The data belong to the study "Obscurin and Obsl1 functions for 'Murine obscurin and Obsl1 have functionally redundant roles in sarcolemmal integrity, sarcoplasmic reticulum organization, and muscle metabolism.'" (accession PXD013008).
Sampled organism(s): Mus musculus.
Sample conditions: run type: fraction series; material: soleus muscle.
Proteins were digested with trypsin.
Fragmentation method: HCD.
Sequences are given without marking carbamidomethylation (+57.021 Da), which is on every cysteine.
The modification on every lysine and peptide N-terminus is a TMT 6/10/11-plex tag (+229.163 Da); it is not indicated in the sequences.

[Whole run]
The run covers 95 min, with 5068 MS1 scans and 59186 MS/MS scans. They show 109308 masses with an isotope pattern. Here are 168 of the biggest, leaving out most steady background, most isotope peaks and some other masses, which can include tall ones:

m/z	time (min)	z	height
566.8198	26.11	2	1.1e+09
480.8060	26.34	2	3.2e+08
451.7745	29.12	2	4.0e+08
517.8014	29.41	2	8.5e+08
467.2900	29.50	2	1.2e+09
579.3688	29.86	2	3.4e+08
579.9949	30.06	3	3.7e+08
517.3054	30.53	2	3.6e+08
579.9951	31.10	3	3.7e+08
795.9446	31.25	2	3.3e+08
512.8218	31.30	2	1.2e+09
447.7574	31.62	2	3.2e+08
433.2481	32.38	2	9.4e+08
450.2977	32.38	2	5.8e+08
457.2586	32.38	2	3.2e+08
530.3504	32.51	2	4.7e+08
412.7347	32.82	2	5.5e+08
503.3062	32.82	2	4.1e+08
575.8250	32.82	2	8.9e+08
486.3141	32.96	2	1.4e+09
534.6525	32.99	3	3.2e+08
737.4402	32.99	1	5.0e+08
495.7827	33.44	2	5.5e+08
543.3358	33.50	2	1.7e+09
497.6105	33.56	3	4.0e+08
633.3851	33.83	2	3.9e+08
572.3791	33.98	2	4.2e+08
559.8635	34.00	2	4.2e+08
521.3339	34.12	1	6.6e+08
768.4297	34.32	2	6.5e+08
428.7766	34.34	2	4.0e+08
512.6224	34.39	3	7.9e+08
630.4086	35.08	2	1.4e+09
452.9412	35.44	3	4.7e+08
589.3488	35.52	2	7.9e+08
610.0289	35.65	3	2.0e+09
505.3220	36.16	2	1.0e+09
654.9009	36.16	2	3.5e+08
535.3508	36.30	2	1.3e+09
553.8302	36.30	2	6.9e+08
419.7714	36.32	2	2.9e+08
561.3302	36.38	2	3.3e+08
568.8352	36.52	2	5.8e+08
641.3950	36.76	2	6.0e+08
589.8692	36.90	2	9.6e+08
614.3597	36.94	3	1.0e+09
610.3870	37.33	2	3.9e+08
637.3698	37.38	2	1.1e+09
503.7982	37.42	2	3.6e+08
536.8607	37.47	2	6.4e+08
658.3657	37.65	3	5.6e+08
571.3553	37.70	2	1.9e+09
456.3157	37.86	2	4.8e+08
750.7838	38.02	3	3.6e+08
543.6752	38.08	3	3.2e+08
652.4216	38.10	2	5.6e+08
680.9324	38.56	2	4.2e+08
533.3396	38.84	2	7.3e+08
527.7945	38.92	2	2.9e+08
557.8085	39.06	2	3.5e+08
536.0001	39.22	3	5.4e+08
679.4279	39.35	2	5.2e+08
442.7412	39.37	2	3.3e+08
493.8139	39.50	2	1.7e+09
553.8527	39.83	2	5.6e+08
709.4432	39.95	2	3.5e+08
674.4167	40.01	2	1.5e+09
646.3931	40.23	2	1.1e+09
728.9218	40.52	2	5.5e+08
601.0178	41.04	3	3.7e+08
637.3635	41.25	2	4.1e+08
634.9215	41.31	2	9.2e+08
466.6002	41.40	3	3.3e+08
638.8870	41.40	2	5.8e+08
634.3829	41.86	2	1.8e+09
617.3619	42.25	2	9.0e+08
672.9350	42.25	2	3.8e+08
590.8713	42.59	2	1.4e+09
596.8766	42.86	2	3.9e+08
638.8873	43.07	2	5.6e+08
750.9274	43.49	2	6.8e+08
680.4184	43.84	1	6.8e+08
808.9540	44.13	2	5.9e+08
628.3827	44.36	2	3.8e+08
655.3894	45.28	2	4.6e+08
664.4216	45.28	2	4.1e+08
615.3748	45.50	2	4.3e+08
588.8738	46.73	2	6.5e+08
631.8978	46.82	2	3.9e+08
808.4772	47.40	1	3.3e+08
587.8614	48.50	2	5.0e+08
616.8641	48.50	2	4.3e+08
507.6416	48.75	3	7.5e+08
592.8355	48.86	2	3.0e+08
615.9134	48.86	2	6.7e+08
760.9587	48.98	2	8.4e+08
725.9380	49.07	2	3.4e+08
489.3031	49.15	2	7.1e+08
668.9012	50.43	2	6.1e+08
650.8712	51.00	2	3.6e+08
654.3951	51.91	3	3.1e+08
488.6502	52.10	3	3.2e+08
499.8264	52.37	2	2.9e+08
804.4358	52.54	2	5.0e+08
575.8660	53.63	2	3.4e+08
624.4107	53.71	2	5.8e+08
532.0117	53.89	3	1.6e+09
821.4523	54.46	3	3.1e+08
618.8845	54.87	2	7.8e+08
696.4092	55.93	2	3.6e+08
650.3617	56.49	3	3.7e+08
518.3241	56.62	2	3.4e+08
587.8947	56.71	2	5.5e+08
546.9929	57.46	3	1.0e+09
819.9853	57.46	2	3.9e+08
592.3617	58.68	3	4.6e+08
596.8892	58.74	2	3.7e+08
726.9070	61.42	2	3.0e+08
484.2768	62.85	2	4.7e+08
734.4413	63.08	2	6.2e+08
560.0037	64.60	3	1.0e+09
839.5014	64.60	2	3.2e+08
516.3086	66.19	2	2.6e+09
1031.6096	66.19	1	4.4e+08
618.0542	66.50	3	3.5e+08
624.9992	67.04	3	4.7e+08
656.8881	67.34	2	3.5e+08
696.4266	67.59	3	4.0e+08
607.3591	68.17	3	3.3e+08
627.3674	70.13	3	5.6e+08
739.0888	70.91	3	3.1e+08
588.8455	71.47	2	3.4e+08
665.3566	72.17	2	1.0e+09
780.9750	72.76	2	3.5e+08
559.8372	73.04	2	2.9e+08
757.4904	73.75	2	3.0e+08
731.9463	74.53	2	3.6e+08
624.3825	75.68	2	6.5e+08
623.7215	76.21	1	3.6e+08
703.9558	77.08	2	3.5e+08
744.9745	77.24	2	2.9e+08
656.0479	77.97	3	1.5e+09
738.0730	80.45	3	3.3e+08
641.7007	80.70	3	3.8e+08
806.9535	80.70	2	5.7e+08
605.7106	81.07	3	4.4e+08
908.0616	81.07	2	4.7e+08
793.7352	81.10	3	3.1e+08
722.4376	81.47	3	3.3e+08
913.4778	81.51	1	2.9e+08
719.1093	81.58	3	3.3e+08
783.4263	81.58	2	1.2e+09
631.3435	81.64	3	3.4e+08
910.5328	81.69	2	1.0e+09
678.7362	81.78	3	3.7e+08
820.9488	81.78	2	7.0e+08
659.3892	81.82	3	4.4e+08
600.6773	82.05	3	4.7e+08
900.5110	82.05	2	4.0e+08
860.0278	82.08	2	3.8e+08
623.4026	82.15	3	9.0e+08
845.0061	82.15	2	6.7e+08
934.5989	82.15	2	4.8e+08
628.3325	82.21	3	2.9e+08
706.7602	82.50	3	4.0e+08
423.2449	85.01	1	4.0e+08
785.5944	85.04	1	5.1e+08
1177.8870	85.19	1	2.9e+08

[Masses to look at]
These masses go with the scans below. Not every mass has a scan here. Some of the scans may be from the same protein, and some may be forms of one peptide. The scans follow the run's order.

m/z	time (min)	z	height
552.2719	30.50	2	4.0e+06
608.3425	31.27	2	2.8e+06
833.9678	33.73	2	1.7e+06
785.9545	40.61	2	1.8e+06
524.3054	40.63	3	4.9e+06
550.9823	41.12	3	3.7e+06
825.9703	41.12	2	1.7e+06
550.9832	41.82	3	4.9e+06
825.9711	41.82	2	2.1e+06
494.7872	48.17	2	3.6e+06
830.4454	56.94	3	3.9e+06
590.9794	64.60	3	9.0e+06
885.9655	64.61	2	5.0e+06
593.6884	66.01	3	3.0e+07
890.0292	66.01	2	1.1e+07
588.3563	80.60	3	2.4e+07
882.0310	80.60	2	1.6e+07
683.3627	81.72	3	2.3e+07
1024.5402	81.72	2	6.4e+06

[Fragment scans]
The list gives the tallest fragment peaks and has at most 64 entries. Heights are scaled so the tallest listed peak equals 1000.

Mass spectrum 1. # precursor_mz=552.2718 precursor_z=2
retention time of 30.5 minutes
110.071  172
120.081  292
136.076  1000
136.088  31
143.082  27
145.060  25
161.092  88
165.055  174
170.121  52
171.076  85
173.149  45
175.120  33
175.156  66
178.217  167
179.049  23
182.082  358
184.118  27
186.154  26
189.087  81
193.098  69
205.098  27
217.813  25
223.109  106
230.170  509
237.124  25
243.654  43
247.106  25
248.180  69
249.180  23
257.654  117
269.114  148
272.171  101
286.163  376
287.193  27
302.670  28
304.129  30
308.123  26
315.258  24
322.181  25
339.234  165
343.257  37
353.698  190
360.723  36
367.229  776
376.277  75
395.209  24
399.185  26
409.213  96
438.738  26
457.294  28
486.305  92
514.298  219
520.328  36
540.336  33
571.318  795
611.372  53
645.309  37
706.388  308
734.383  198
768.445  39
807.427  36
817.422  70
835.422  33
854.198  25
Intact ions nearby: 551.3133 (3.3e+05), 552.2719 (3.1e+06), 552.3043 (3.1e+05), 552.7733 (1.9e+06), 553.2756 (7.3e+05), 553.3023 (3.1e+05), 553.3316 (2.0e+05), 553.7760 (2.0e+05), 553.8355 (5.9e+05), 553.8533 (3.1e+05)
Peak labels: y1 (182.082), y2 (269.114), b1 (367.229), b2 (514.298), b3 (571.318), b4 (734.383), b5 (835.422), b5-H2O (817.422), b5-H2O++ (409.213), a1 (339.234), a2 (486.305), a4 (706.388), int TS-CO (161.092), int TS-H2O (171.076), int TS (189.087), int FG (205.098), immonium H (110.071), immonium F (120.081), immonium Y (136.076), cleaved tag (230.170)
Putative peptide: HFGYTSY, probability 98%
Source protein: Cathepsin B (Ctsb, P10605)

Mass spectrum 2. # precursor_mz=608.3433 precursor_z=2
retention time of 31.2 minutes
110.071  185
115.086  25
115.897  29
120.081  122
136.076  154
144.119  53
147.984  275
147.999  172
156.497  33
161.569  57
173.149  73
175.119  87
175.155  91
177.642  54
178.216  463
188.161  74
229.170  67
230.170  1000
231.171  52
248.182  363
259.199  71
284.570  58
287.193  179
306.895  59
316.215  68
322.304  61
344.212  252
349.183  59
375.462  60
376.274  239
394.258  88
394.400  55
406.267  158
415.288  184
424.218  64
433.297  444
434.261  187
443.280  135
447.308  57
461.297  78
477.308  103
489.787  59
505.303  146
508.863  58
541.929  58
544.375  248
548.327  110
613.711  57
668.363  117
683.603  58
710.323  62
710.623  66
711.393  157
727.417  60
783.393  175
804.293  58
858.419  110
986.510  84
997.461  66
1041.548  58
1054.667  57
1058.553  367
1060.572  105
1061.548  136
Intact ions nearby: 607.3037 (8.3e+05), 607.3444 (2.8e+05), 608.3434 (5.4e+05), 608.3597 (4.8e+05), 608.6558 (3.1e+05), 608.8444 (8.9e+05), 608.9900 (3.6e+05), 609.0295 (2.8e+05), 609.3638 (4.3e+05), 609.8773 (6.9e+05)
Peak labels: y1 (376.274), y2 (433.297), y3 (548.327), y4 (711.393), b1 (287.193), b2 (434.261), b3 (505.303), b4 (668.363), b5 (783.393), y2-H2O (415.288), a1 (259.199), a2 (406.267), a3 (477.308), immonium F (120.081), immonium Y (136.076), cleaved tag (230.170)
Putative peptide: GFAYDGK, probability 99%
Source protein: Neurolysin, mitochondrial (Nln, Q91YP2)

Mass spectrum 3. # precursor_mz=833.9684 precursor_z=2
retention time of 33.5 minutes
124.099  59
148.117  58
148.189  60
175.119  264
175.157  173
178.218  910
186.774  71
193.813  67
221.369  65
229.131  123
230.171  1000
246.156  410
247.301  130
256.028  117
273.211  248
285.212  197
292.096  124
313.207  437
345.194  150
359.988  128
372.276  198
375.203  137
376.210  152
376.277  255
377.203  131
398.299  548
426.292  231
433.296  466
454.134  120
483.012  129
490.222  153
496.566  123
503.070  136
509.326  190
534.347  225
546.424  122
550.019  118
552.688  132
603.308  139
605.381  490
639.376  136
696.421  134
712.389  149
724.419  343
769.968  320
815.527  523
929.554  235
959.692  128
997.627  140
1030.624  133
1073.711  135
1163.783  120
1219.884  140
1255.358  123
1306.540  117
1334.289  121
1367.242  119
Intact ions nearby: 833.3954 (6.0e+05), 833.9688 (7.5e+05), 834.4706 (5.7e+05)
Peak labels: y1 (376.277), y2 (433.296), y3 (534.347), y4 (605.381), y6 (815.527), y7 (929.554), y8 (1030.624), b1 (377.203), b2-CH4SO (426.292), cleaved tag (230.171)
Putative peptide: M(+15.99)IM(+15.99)TNPIATGK, probability 99%
Source protein: LIM and cysteine-rich domains protein 1 (Lmcd1, Q8VEE1)

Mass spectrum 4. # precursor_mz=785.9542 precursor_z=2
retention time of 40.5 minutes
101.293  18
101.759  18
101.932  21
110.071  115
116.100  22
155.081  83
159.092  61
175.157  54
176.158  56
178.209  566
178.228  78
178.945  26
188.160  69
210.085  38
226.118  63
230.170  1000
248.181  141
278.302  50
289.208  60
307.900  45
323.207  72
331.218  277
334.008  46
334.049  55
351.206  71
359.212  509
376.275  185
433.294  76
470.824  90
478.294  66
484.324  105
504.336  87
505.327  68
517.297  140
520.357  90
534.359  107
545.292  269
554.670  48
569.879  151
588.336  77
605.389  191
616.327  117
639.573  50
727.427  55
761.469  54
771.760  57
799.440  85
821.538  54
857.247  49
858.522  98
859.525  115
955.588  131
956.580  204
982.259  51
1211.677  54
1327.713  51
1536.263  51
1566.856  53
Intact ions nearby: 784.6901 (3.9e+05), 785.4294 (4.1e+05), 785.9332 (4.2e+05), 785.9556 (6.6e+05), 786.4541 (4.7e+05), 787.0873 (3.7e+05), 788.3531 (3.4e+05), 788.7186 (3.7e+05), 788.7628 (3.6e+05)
Peak labels: y1 (376.275), y2 (504.336), y3 (605.389), y5 (761.469), y6 (858.522), y7 (955.588), y7++ (478.294), b1 (359.212), b2 (545.292), b3 (616.327), a1 (331.218), a2 (517.297), a3 (588.336), immonium W (159.092), cleaved tag (230.170)
Putative peptide: EWAPPGVTQK, probability 99%
Source protein: LIM and cysteine-rich domains protein 1 (Lmcd1, Q8VEE1)

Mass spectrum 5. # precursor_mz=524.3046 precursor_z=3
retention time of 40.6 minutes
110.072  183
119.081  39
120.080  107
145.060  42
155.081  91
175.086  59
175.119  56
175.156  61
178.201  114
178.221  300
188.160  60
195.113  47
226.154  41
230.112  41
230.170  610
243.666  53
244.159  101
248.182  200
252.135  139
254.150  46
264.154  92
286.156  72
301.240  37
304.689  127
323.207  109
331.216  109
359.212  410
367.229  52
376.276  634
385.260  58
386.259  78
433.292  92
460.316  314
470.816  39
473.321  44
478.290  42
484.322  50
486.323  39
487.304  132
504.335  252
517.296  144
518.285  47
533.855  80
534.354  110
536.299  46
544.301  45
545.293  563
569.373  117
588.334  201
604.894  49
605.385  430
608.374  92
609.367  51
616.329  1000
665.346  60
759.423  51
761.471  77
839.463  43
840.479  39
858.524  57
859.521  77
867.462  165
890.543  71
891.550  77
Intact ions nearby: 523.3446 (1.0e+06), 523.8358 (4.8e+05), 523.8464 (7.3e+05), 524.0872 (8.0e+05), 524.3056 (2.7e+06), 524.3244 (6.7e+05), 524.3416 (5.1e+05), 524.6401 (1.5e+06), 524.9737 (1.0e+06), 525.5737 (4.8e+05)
Same neutral mass as scan 4, in a different charge state and at about the same time. The peaks in common include scan 4's b2, b3, y1, y2, y3, y5, y6 and y7++.
Peak labels: y1 (376.276), y2 (504.335), y3 (605.385), y5 (761.471), y6 (858.524), y7++ (478.290), b1 (359.212), b2 (545.293), b3 (616.329), b6 (867.462), y2-H2O (486.323), y2-NH3 (487.304), y2-NH3++ (244.159), a1 (331.216), a2 (517.296), a3 (588.334), a6 (839.463), int PG (155.081), int PP (195.113), int TQ (230.112), int PPG (252.135), int PGV (254.150), cleaved tag (230.170)
Putative peptide: EWAPPGVTQK, probability 99%
Source protein: LIM and cysteine-rich domains protein 1 (Lmcd1, Q8VEE1)

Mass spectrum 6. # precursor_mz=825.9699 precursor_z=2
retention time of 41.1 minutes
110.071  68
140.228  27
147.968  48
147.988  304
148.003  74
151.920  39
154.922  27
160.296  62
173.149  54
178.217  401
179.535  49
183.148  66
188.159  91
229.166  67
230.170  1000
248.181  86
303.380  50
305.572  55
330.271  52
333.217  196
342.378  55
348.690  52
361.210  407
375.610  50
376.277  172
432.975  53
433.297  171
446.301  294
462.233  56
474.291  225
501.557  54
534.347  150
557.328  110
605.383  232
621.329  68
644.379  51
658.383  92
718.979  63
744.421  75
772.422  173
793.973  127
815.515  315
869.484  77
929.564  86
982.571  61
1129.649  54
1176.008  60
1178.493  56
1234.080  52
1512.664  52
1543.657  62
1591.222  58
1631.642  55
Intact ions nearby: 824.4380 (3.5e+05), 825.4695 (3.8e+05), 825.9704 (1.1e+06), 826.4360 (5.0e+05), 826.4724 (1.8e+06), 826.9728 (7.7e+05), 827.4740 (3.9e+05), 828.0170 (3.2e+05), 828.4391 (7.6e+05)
Compared with scan 3, the neutral mass is about 16.00 Da lighter. The peaks in common include scan 3's y1, y2, y3, y4, y6 and y7. Shifted by that mass: scan 3's b1 to 361.210.
Peak labels: y1 (376.277), y2 (433.297), y3 (534.347), y4 (605.383), y6 (815.515), y7 (929.564), b1 (361.210), b2 (474.291), b3 (621.329), b3-CH4SO (557.328), b4-CH4SO (658.383), b5-CH4SO (772.422), a1 (333.217), a2 (446.301), parent-CH4SO++ (793.973), cleaved tag (230.170)
Putative peptide: MIM(+15.99)TNPIATGK, probability 99%
Source protein: LIM and cysteine-rich domains protein 1 (Lmcd1, Q8VEE1)

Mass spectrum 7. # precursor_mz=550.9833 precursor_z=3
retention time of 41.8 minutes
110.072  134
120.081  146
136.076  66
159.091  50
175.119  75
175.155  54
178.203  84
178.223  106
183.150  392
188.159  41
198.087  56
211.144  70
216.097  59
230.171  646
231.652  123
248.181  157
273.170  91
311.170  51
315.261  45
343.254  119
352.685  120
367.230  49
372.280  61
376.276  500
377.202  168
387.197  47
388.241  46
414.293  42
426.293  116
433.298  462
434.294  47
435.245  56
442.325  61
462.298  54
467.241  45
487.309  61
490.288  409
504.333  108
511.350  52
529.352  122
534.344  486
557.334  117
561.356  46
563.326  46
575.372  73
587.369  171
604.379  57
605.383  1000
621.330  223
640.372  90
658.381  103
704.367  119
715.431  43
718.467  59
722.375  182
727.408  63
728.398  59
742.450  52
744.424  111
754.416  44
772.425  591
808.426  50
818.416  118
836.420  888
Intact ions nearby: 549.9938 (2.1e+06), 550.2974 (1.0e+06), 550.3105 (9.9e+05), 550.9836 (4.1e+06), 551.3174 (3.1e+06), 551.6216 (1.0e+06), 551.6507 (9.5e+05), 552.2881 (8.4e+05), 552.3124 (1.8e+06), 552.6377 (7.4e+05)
Same neutral mass as scan 6, at another charge. A modification may sit on another residue here, which would move the fragments between the two sites. Recurring here: scan 6's b3, y1, y2, y3 and y4.
Peak labels: y1 (376.276), y2 (433.298), y3 (534.344), y4 (605.383), y5 (718.467), b1 (377.202), b2 (490.288), b3 (621.330), b4 (722.375), b5 (836.420), y4-H2O (587.369), b2-CH4SO (426.293), b3-CH4SO (557.334), b4-CH4SO (658.381), b4-H2O (704.367), b5-CH4SO (772.425), b5-H2O (818.416), a2 (462.298), a5 (808.426), int PI-CO (183.150), int TN-H2O (198.087), int PI (211.144), int TN (216.097), cleaved tag (230.171)
Putative peptide: M(+15.99)IMTNPIATGK, probability 99%
Source protein: LIM and cysteine-rich domains protein 1 (Lmcd1, Q8VEE1)

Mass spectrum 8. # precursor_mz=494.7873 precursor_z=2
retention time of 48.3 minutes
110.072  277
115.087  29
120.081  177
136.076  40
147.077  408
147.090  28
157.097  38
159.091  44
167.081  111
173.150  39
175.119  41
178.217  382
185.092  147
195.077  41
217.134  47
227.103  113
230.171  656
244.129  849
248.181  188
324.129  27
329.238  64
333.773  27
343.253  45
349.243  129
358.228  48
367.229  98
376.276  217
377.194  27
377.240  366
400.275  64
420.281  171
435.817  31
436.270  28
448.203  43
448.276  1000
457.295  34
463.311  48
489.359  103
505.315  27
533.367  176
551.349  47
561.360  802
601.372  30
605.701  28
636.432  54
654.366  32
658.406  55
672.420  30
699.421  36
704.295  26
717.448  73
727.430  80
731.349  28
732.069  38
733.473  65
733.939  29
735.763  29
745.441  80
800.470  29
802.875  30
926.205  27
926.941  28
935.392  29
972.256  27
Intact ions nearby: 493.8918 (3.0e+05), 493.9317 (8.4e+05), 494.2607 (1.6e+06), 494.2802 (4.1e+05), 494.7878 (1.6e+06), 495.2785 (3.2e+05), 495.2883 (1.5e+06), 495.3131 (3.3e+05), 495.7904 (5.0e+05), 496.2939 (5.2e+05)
Peak labels: y1 (147.077), y2 (244.129), b1 (377.240), b2 (448.276), b3 (561.360), b4 (658.406), b5 (745.441), y2-NH3 (227.103), b5-H2O (727.430), a1 (349.243), a2 (420.281), a3 (533.367), a5 (717.448), int PS-CO (157.097), int PS-H2O (167.081), int PS (185.092), immonium F (120.081), cleaved tag (230.171)
Putative peptide: FALPSPQ, probability 95%
Source protein: NADH-cytochrome b5 reductase 3 (Cyb5r3, Q9DCN2)

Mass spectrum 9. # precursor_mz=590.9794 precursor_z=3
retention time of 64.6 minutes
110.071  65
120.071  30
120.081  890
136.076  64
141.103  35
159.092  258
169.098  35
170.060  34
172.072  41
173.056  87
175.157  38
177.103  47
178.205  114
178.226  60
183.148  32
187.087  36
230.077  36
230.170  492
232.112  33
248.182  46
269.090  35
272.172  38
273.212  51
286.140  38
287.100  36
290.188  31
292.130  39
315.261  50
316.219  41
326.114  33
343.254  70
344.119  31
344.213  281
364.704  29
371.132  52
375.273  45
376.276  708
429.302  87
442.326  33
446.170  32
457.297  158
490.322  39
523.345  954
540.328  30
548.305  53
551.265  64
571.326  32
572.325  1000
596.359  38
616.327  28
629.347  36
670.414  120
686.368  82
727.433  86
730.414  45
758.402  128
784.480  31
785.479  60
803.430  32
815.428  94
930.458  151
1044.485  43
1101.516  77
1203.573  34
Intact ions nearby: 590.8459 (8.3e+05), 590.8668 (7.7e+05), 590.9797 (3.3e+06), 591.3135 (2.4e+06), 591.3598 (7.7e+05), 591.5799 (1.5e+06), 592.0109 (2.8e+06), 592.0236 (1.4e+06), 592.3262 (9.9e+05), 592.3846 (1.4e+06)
Peak labels: y1 (376.276), y2 (523.345), y3 (670.414), y4 (727.433), b1 (344.213), b2 (457.297), b3 (572.325), b4 (758.402), b5 (815.428), b6 (930.458), b7 (1044.485), b8 (1101.516), a1 (316.219), a2 (429.302), a4 (730.414), int NG (172.072), int GD (173.056), int DN (230.077), int GDN (287.100), int GDNG (344.119), immonium F (120.081), immonium W (159.092), cleaved tag (230.170)
Putative peptide: NLDWGDNGFFK, probability 99%
Source protein: Cathepsin B (Ctsb, P10605)

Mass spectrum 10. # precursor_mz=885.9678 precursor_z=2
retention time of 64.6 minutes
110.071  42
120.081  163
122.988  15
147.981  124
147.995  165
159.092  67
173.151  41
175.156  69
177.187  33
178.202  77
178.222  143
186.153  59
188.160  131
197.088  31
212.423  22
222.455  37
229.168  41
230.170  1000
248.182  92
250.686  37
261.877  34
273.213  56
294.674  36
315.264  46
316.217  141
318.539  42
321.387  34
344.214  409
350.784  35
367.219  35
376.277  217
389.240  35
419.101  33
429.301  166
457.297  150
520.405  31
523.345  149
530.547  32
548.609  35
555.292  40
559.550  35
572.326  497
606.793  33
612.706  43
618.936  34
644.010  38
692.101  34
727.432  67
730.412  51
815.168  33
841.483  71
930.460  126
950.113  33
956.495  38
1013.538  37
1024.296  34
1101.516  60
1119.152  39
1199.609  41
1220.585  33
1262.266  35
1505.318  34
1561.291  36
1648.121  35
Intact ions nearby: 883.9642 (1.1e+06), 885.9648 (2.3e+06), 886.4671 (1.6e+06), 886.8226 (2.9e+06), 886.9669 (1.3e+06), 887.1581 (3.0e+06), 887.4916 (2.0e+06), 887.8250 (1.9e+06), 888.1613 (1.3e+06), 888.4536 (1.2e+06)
Same neutral mass as scan 9, in a different charge state and at about the same time. The peaks in common include that scan's b1, b2, b3, b6, b8, y1, y2 and y4.
Peak labels: y1 (376.277), y2 (523.345), y4 (727.432), y5 (841.483), y6 (956.495), y7 (1013.538), y8 (1199.609), b1 (344.214), b2 (457.297), b3 (572.326), b6 (930.460), b8 (1101.516), b3-NH3 (555.292), a1 (316.217), a2 (429.301), immonium F (120.081), immonium W (159.092), cleaved tag (230.170)
Putative peptide: NLDWGDNGFFK, probability 99%
Source protein: Cathepsin B (Ctsb, P10605)

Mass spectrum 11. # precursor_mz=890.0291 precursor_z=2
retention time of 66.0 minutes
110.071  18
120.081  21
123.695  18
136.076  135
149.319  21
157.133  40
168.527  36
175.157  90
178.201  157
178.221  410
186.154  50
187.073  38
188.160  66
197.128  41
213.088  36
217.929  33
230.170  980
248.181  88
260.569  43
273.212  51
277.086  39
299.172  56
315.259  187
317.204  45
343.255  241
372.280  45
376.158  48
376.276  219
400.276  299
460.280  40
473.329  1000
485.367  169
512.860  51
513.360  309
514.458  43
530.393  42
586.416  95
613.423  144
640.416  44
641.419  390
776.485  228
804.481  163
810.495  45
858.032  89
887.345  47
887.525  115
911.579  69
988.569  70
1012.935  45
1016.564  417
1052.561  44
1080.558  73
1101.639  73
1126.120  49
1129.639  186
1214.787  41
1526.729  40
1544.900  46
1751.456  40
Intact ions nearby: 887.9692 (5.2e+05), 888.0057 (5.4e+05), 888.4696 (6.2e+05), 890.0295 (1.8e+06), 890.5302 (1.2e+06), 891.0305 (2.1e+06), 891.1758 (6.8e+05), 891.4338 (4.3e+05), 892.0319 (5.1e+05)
Peak labels: y1 (376.276), y2 (473.329), y3 (586.416), b1 (343.255), b2 (400.276), b3 (513.360), b4 (641.419), b5 (804.481), b7 (1080.558), y6-CH4SO (911.579), b6-CH4SO (887.525), b7-CH4SO (1016.564), a1 (315.259), a2 (372.280), a3 (485.367), a4 (613.423), a5 (776.485), a7 (1052.561), parent-CH4SO++ (858.032), int M(+15.99)E (277.086), int GLQ (299.172), immonium Y (136.076), cleaved tag (230.170)
Putative peptide: LGLQYM(+15.99)ELIPK, probability 99%
Source protein: LIM and cysteine-rich domains protein 1 (Lmcd1, Q8VEE1)

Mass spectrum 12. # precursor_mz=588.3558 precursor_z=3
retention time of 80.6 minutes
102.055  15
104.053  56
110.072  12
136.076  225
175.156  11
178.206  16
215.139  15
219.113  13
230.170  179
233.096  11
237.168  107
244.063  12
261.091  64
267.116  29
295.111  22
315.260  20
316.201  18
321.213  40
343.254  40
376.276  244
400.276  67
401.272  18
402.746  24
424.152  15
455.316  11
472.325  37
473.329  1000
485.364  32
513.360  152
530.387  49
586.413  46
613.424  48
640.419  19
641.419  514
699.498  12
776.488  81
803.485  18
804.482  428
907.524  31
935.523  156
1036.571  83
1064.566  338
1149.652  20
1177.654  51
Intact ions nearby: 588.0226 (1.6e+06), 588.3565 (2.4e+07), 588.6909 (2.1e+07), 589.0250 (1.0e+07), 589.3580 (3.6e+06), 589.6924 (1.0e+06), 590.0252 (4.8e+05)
Against scan 11, the neutral mass is about 16.00 Da lighter. The peaks in common include that scan's b1, b2, b3, b4, b5, y1, y2 and y3. Moved by the same mass: that scan's b7 to 1064.566.
Peak labels: y1 (376.276), y2 (473.329), y2++ (237.168), y3 (586.413), y4 (699.498), b1 (343.254), b2 (400.276), b3 (513.360), b4 (641.419), b5 (804.482), b6 (935.523), b7 (1064.566), b8 (1177.654), y2-H2O (455.316), a1 (315.260), a3 (485.364), a4 (613.424), a5 (776.488), a6 (907.524), a7 (1036.571), a8 (1149.652), int ME-CO (233.096), int ME (261.091), int YM-CO (267.116), int YM (295.111), int YME (424.152), immonium E (102.055), immonium M (104.053), immonium Y (136.076), cleaved tag (230.170)
Putative peptide: LGLQYMELIPK, probability 99%
Source protein: LIM and cysteine-rich domains protein 1 (Lmcd1, Q8VEE1)

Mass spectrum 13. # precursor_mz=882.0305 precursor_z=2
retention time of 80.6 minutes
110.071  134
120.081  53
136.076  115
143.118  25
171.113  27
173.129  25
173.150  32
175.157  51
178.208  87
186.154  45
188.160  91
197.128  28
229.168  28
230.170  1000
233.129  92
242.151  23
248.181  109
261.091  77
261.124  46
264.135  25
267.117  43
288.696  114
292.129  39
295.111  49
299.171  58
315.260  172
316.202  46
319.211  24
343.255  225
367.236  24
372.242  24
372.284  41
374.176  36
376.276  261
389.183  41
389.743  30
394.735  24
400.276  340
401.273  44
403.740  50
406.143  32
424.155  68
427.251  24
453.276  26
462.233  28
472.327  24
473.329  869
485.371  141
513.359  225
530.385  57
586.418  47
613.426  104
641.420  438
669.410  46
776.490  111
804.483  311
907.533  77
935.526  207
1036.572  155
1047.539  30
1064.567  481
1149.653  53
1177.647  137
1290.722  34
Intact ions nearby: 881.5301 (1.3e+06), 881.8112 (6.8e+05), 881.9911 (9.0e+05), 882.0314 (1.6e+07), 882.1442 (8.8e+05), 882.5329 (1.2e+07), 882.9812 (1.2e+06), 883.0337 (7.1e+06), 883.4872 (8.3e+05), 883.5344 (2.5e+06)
The same neutral mass as scan 12, at another charge and at about the same time. The peaks in common include scan 12's b4, b5, b6, b7, b8, y1, y2 and y3.
Peak labels: y1 (376.276), y2 (473.329), y3 (586.418), b1 (343.255), b2 (400.276), b3 (513.359), b4 (641.420), b5 (804.483), b6 (935.526), b7 (1064.567), b8 (1177.647), b7-NH3 (1047.539), a1 (315.260), a2 (372.284), a4 (613.426), a5 (776.490), a6 (907.533), a7 (1036.572), a8 (1149.653), int GL-CO (143.118), int GL (171.113), int LQ (242.151), int ME (261.091), int QY-CO (264.135), int YM-CO (267.117), int QY (292.129), int YM (295.111), int GLQ (299.171), int MEL (374.176), int YME-H2O (406.143), int YME (424.155), int GLQY (462.233), immonium Y (136.076), cleaved tag (230.170)
Putative peptide: LGLQYMELIPK, probability 99%
Source protein: LIM and cysteine-rich domains protein 1 (Lmcd1, Q8VEE1)

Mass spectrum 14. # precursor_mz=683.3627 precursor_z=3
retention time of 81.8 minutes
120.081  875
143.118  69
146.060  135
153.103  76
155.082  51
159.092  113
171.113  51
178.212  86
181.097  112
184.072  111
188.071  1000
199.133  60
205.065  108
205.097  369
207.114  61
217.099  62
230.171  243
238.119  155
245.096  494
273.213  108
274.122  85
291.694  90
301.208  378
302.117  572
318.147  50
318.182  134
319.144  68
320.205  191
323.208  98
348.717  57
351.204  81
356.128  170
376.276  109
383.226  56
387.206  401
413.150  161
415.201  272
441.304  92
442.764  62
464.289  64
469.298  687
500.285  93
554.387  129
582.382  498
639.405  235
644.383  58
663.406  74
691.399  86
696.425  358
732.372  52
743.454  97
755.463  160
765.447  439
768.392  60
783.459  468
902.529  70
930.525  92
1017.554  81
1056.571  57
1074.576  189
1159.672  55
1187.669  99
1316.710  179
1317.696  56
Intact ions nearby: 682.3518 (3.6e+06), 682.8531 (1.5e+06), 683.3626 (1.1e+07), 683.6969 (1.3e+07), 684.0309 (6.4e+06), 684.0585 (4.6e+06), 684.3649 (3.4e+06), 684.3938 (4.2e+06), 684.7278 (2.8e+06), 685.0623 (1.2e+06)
Peak labels: y1 (205.097), y2 (318.182), y6 (732.372), b1 (301.208), b3 (469.298), b4 (582.382), b5 (639.405), b6 (696.425), b7 (783.459), b8 (930.525), b9 (1017.554), b10 (1074.576), b11 (1187.669), b12 (1316.710), b7-H2O (765.447), b10-H2O (1056.571), a1 (273.213), a3 (441.304), a4 (554.387), a7 (755.463), a8 (902.529), a11 (1159.672), int LG-CO (143.118), int LG (171.113), int M(+15.99)G (205.065), int PM(+15.99)-CO (217.099), int PM(+15.99) (245.096), int PM(+15.99)G (302.117), int M(+15.99)GL (318.147), int PM(+15.99)GL (415.201), immonium F (120.081), immonium W (159.092), cleaved tag (230.171)
Putative peptide: APALGGSFSGLEPM(+15.99)GLLW, probability 90%; else APALGGSFSGLEP(+15.99)MGLLW, probability 10%
Same sequence; the site is what is uncertain.
Source protein: Acyl-coenzyme A thioesterase 2, mitochondrial (Acot2, Q9QYR9)

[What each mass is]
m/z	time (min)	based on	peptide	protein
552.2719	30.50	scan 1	HFGYTSY	Ctsb
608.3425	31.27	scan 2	GFAYDGK	Nln
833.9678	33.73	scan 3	M(+15.99)IM(+15.99)TNPIATGK	Lmcd1
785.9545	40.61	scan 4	EWAPPGVTQK	Lmcd1
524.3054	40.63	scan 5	EWAPPGVTQK	Lmcd1
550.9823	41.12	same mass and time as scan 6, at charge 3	MIM(+15.99)TNPIATGK	Lmcd1
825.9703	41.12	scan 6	MIM(+15.99)TNPIATGK	Lmcd1
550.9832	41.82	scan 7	M(+15.99)IMTNPIATGK	Lmcd1
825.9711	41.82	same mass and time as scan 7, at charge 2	M(+15.99)IMTNPIATGK	Lmcd1
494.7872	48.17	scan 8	FALPSPQ	Cyb5r3
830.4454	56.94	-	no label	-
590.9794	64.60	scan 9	NLDWGDNGFFK	Ctsb
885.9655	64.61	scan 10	NLDWGDNGFFK	Ctsb
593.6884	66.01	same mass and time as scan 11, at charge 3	LGLQYM(+15.99)ELIPK	Lmcd1
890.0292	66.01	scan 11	LGLQYM(+15.99)ELIPK	Lmcd1
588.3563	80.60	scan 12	LGLQYMELIPK	Lmcd1
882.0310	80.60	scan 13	LGLQYMELIPK	Lmcd1
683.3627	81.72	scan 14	APALGGSFSGLEPM(+15.99)GLLW (site uncertain)	Acot2
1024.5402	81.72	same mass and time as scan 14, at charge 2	APALGGSFSGLEPM(+15.99)GLLW (site uncertain)	Acot2

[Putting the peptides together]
- Scans 1, 9 and 10: 2 peptides of Cathepsin B (Ctsb, P10605). These scans cover residues 224-230 and 301-311 of its 339 residues.
- Scans 3, 4, 5, 6, 7, 11, 12 and 13: 3 peptides of LIM and cysteine-rich domains protein 1 (Lmcd1, Q8VEE1). These scans cover residues 99-109 and 119-139 of its 365 residues.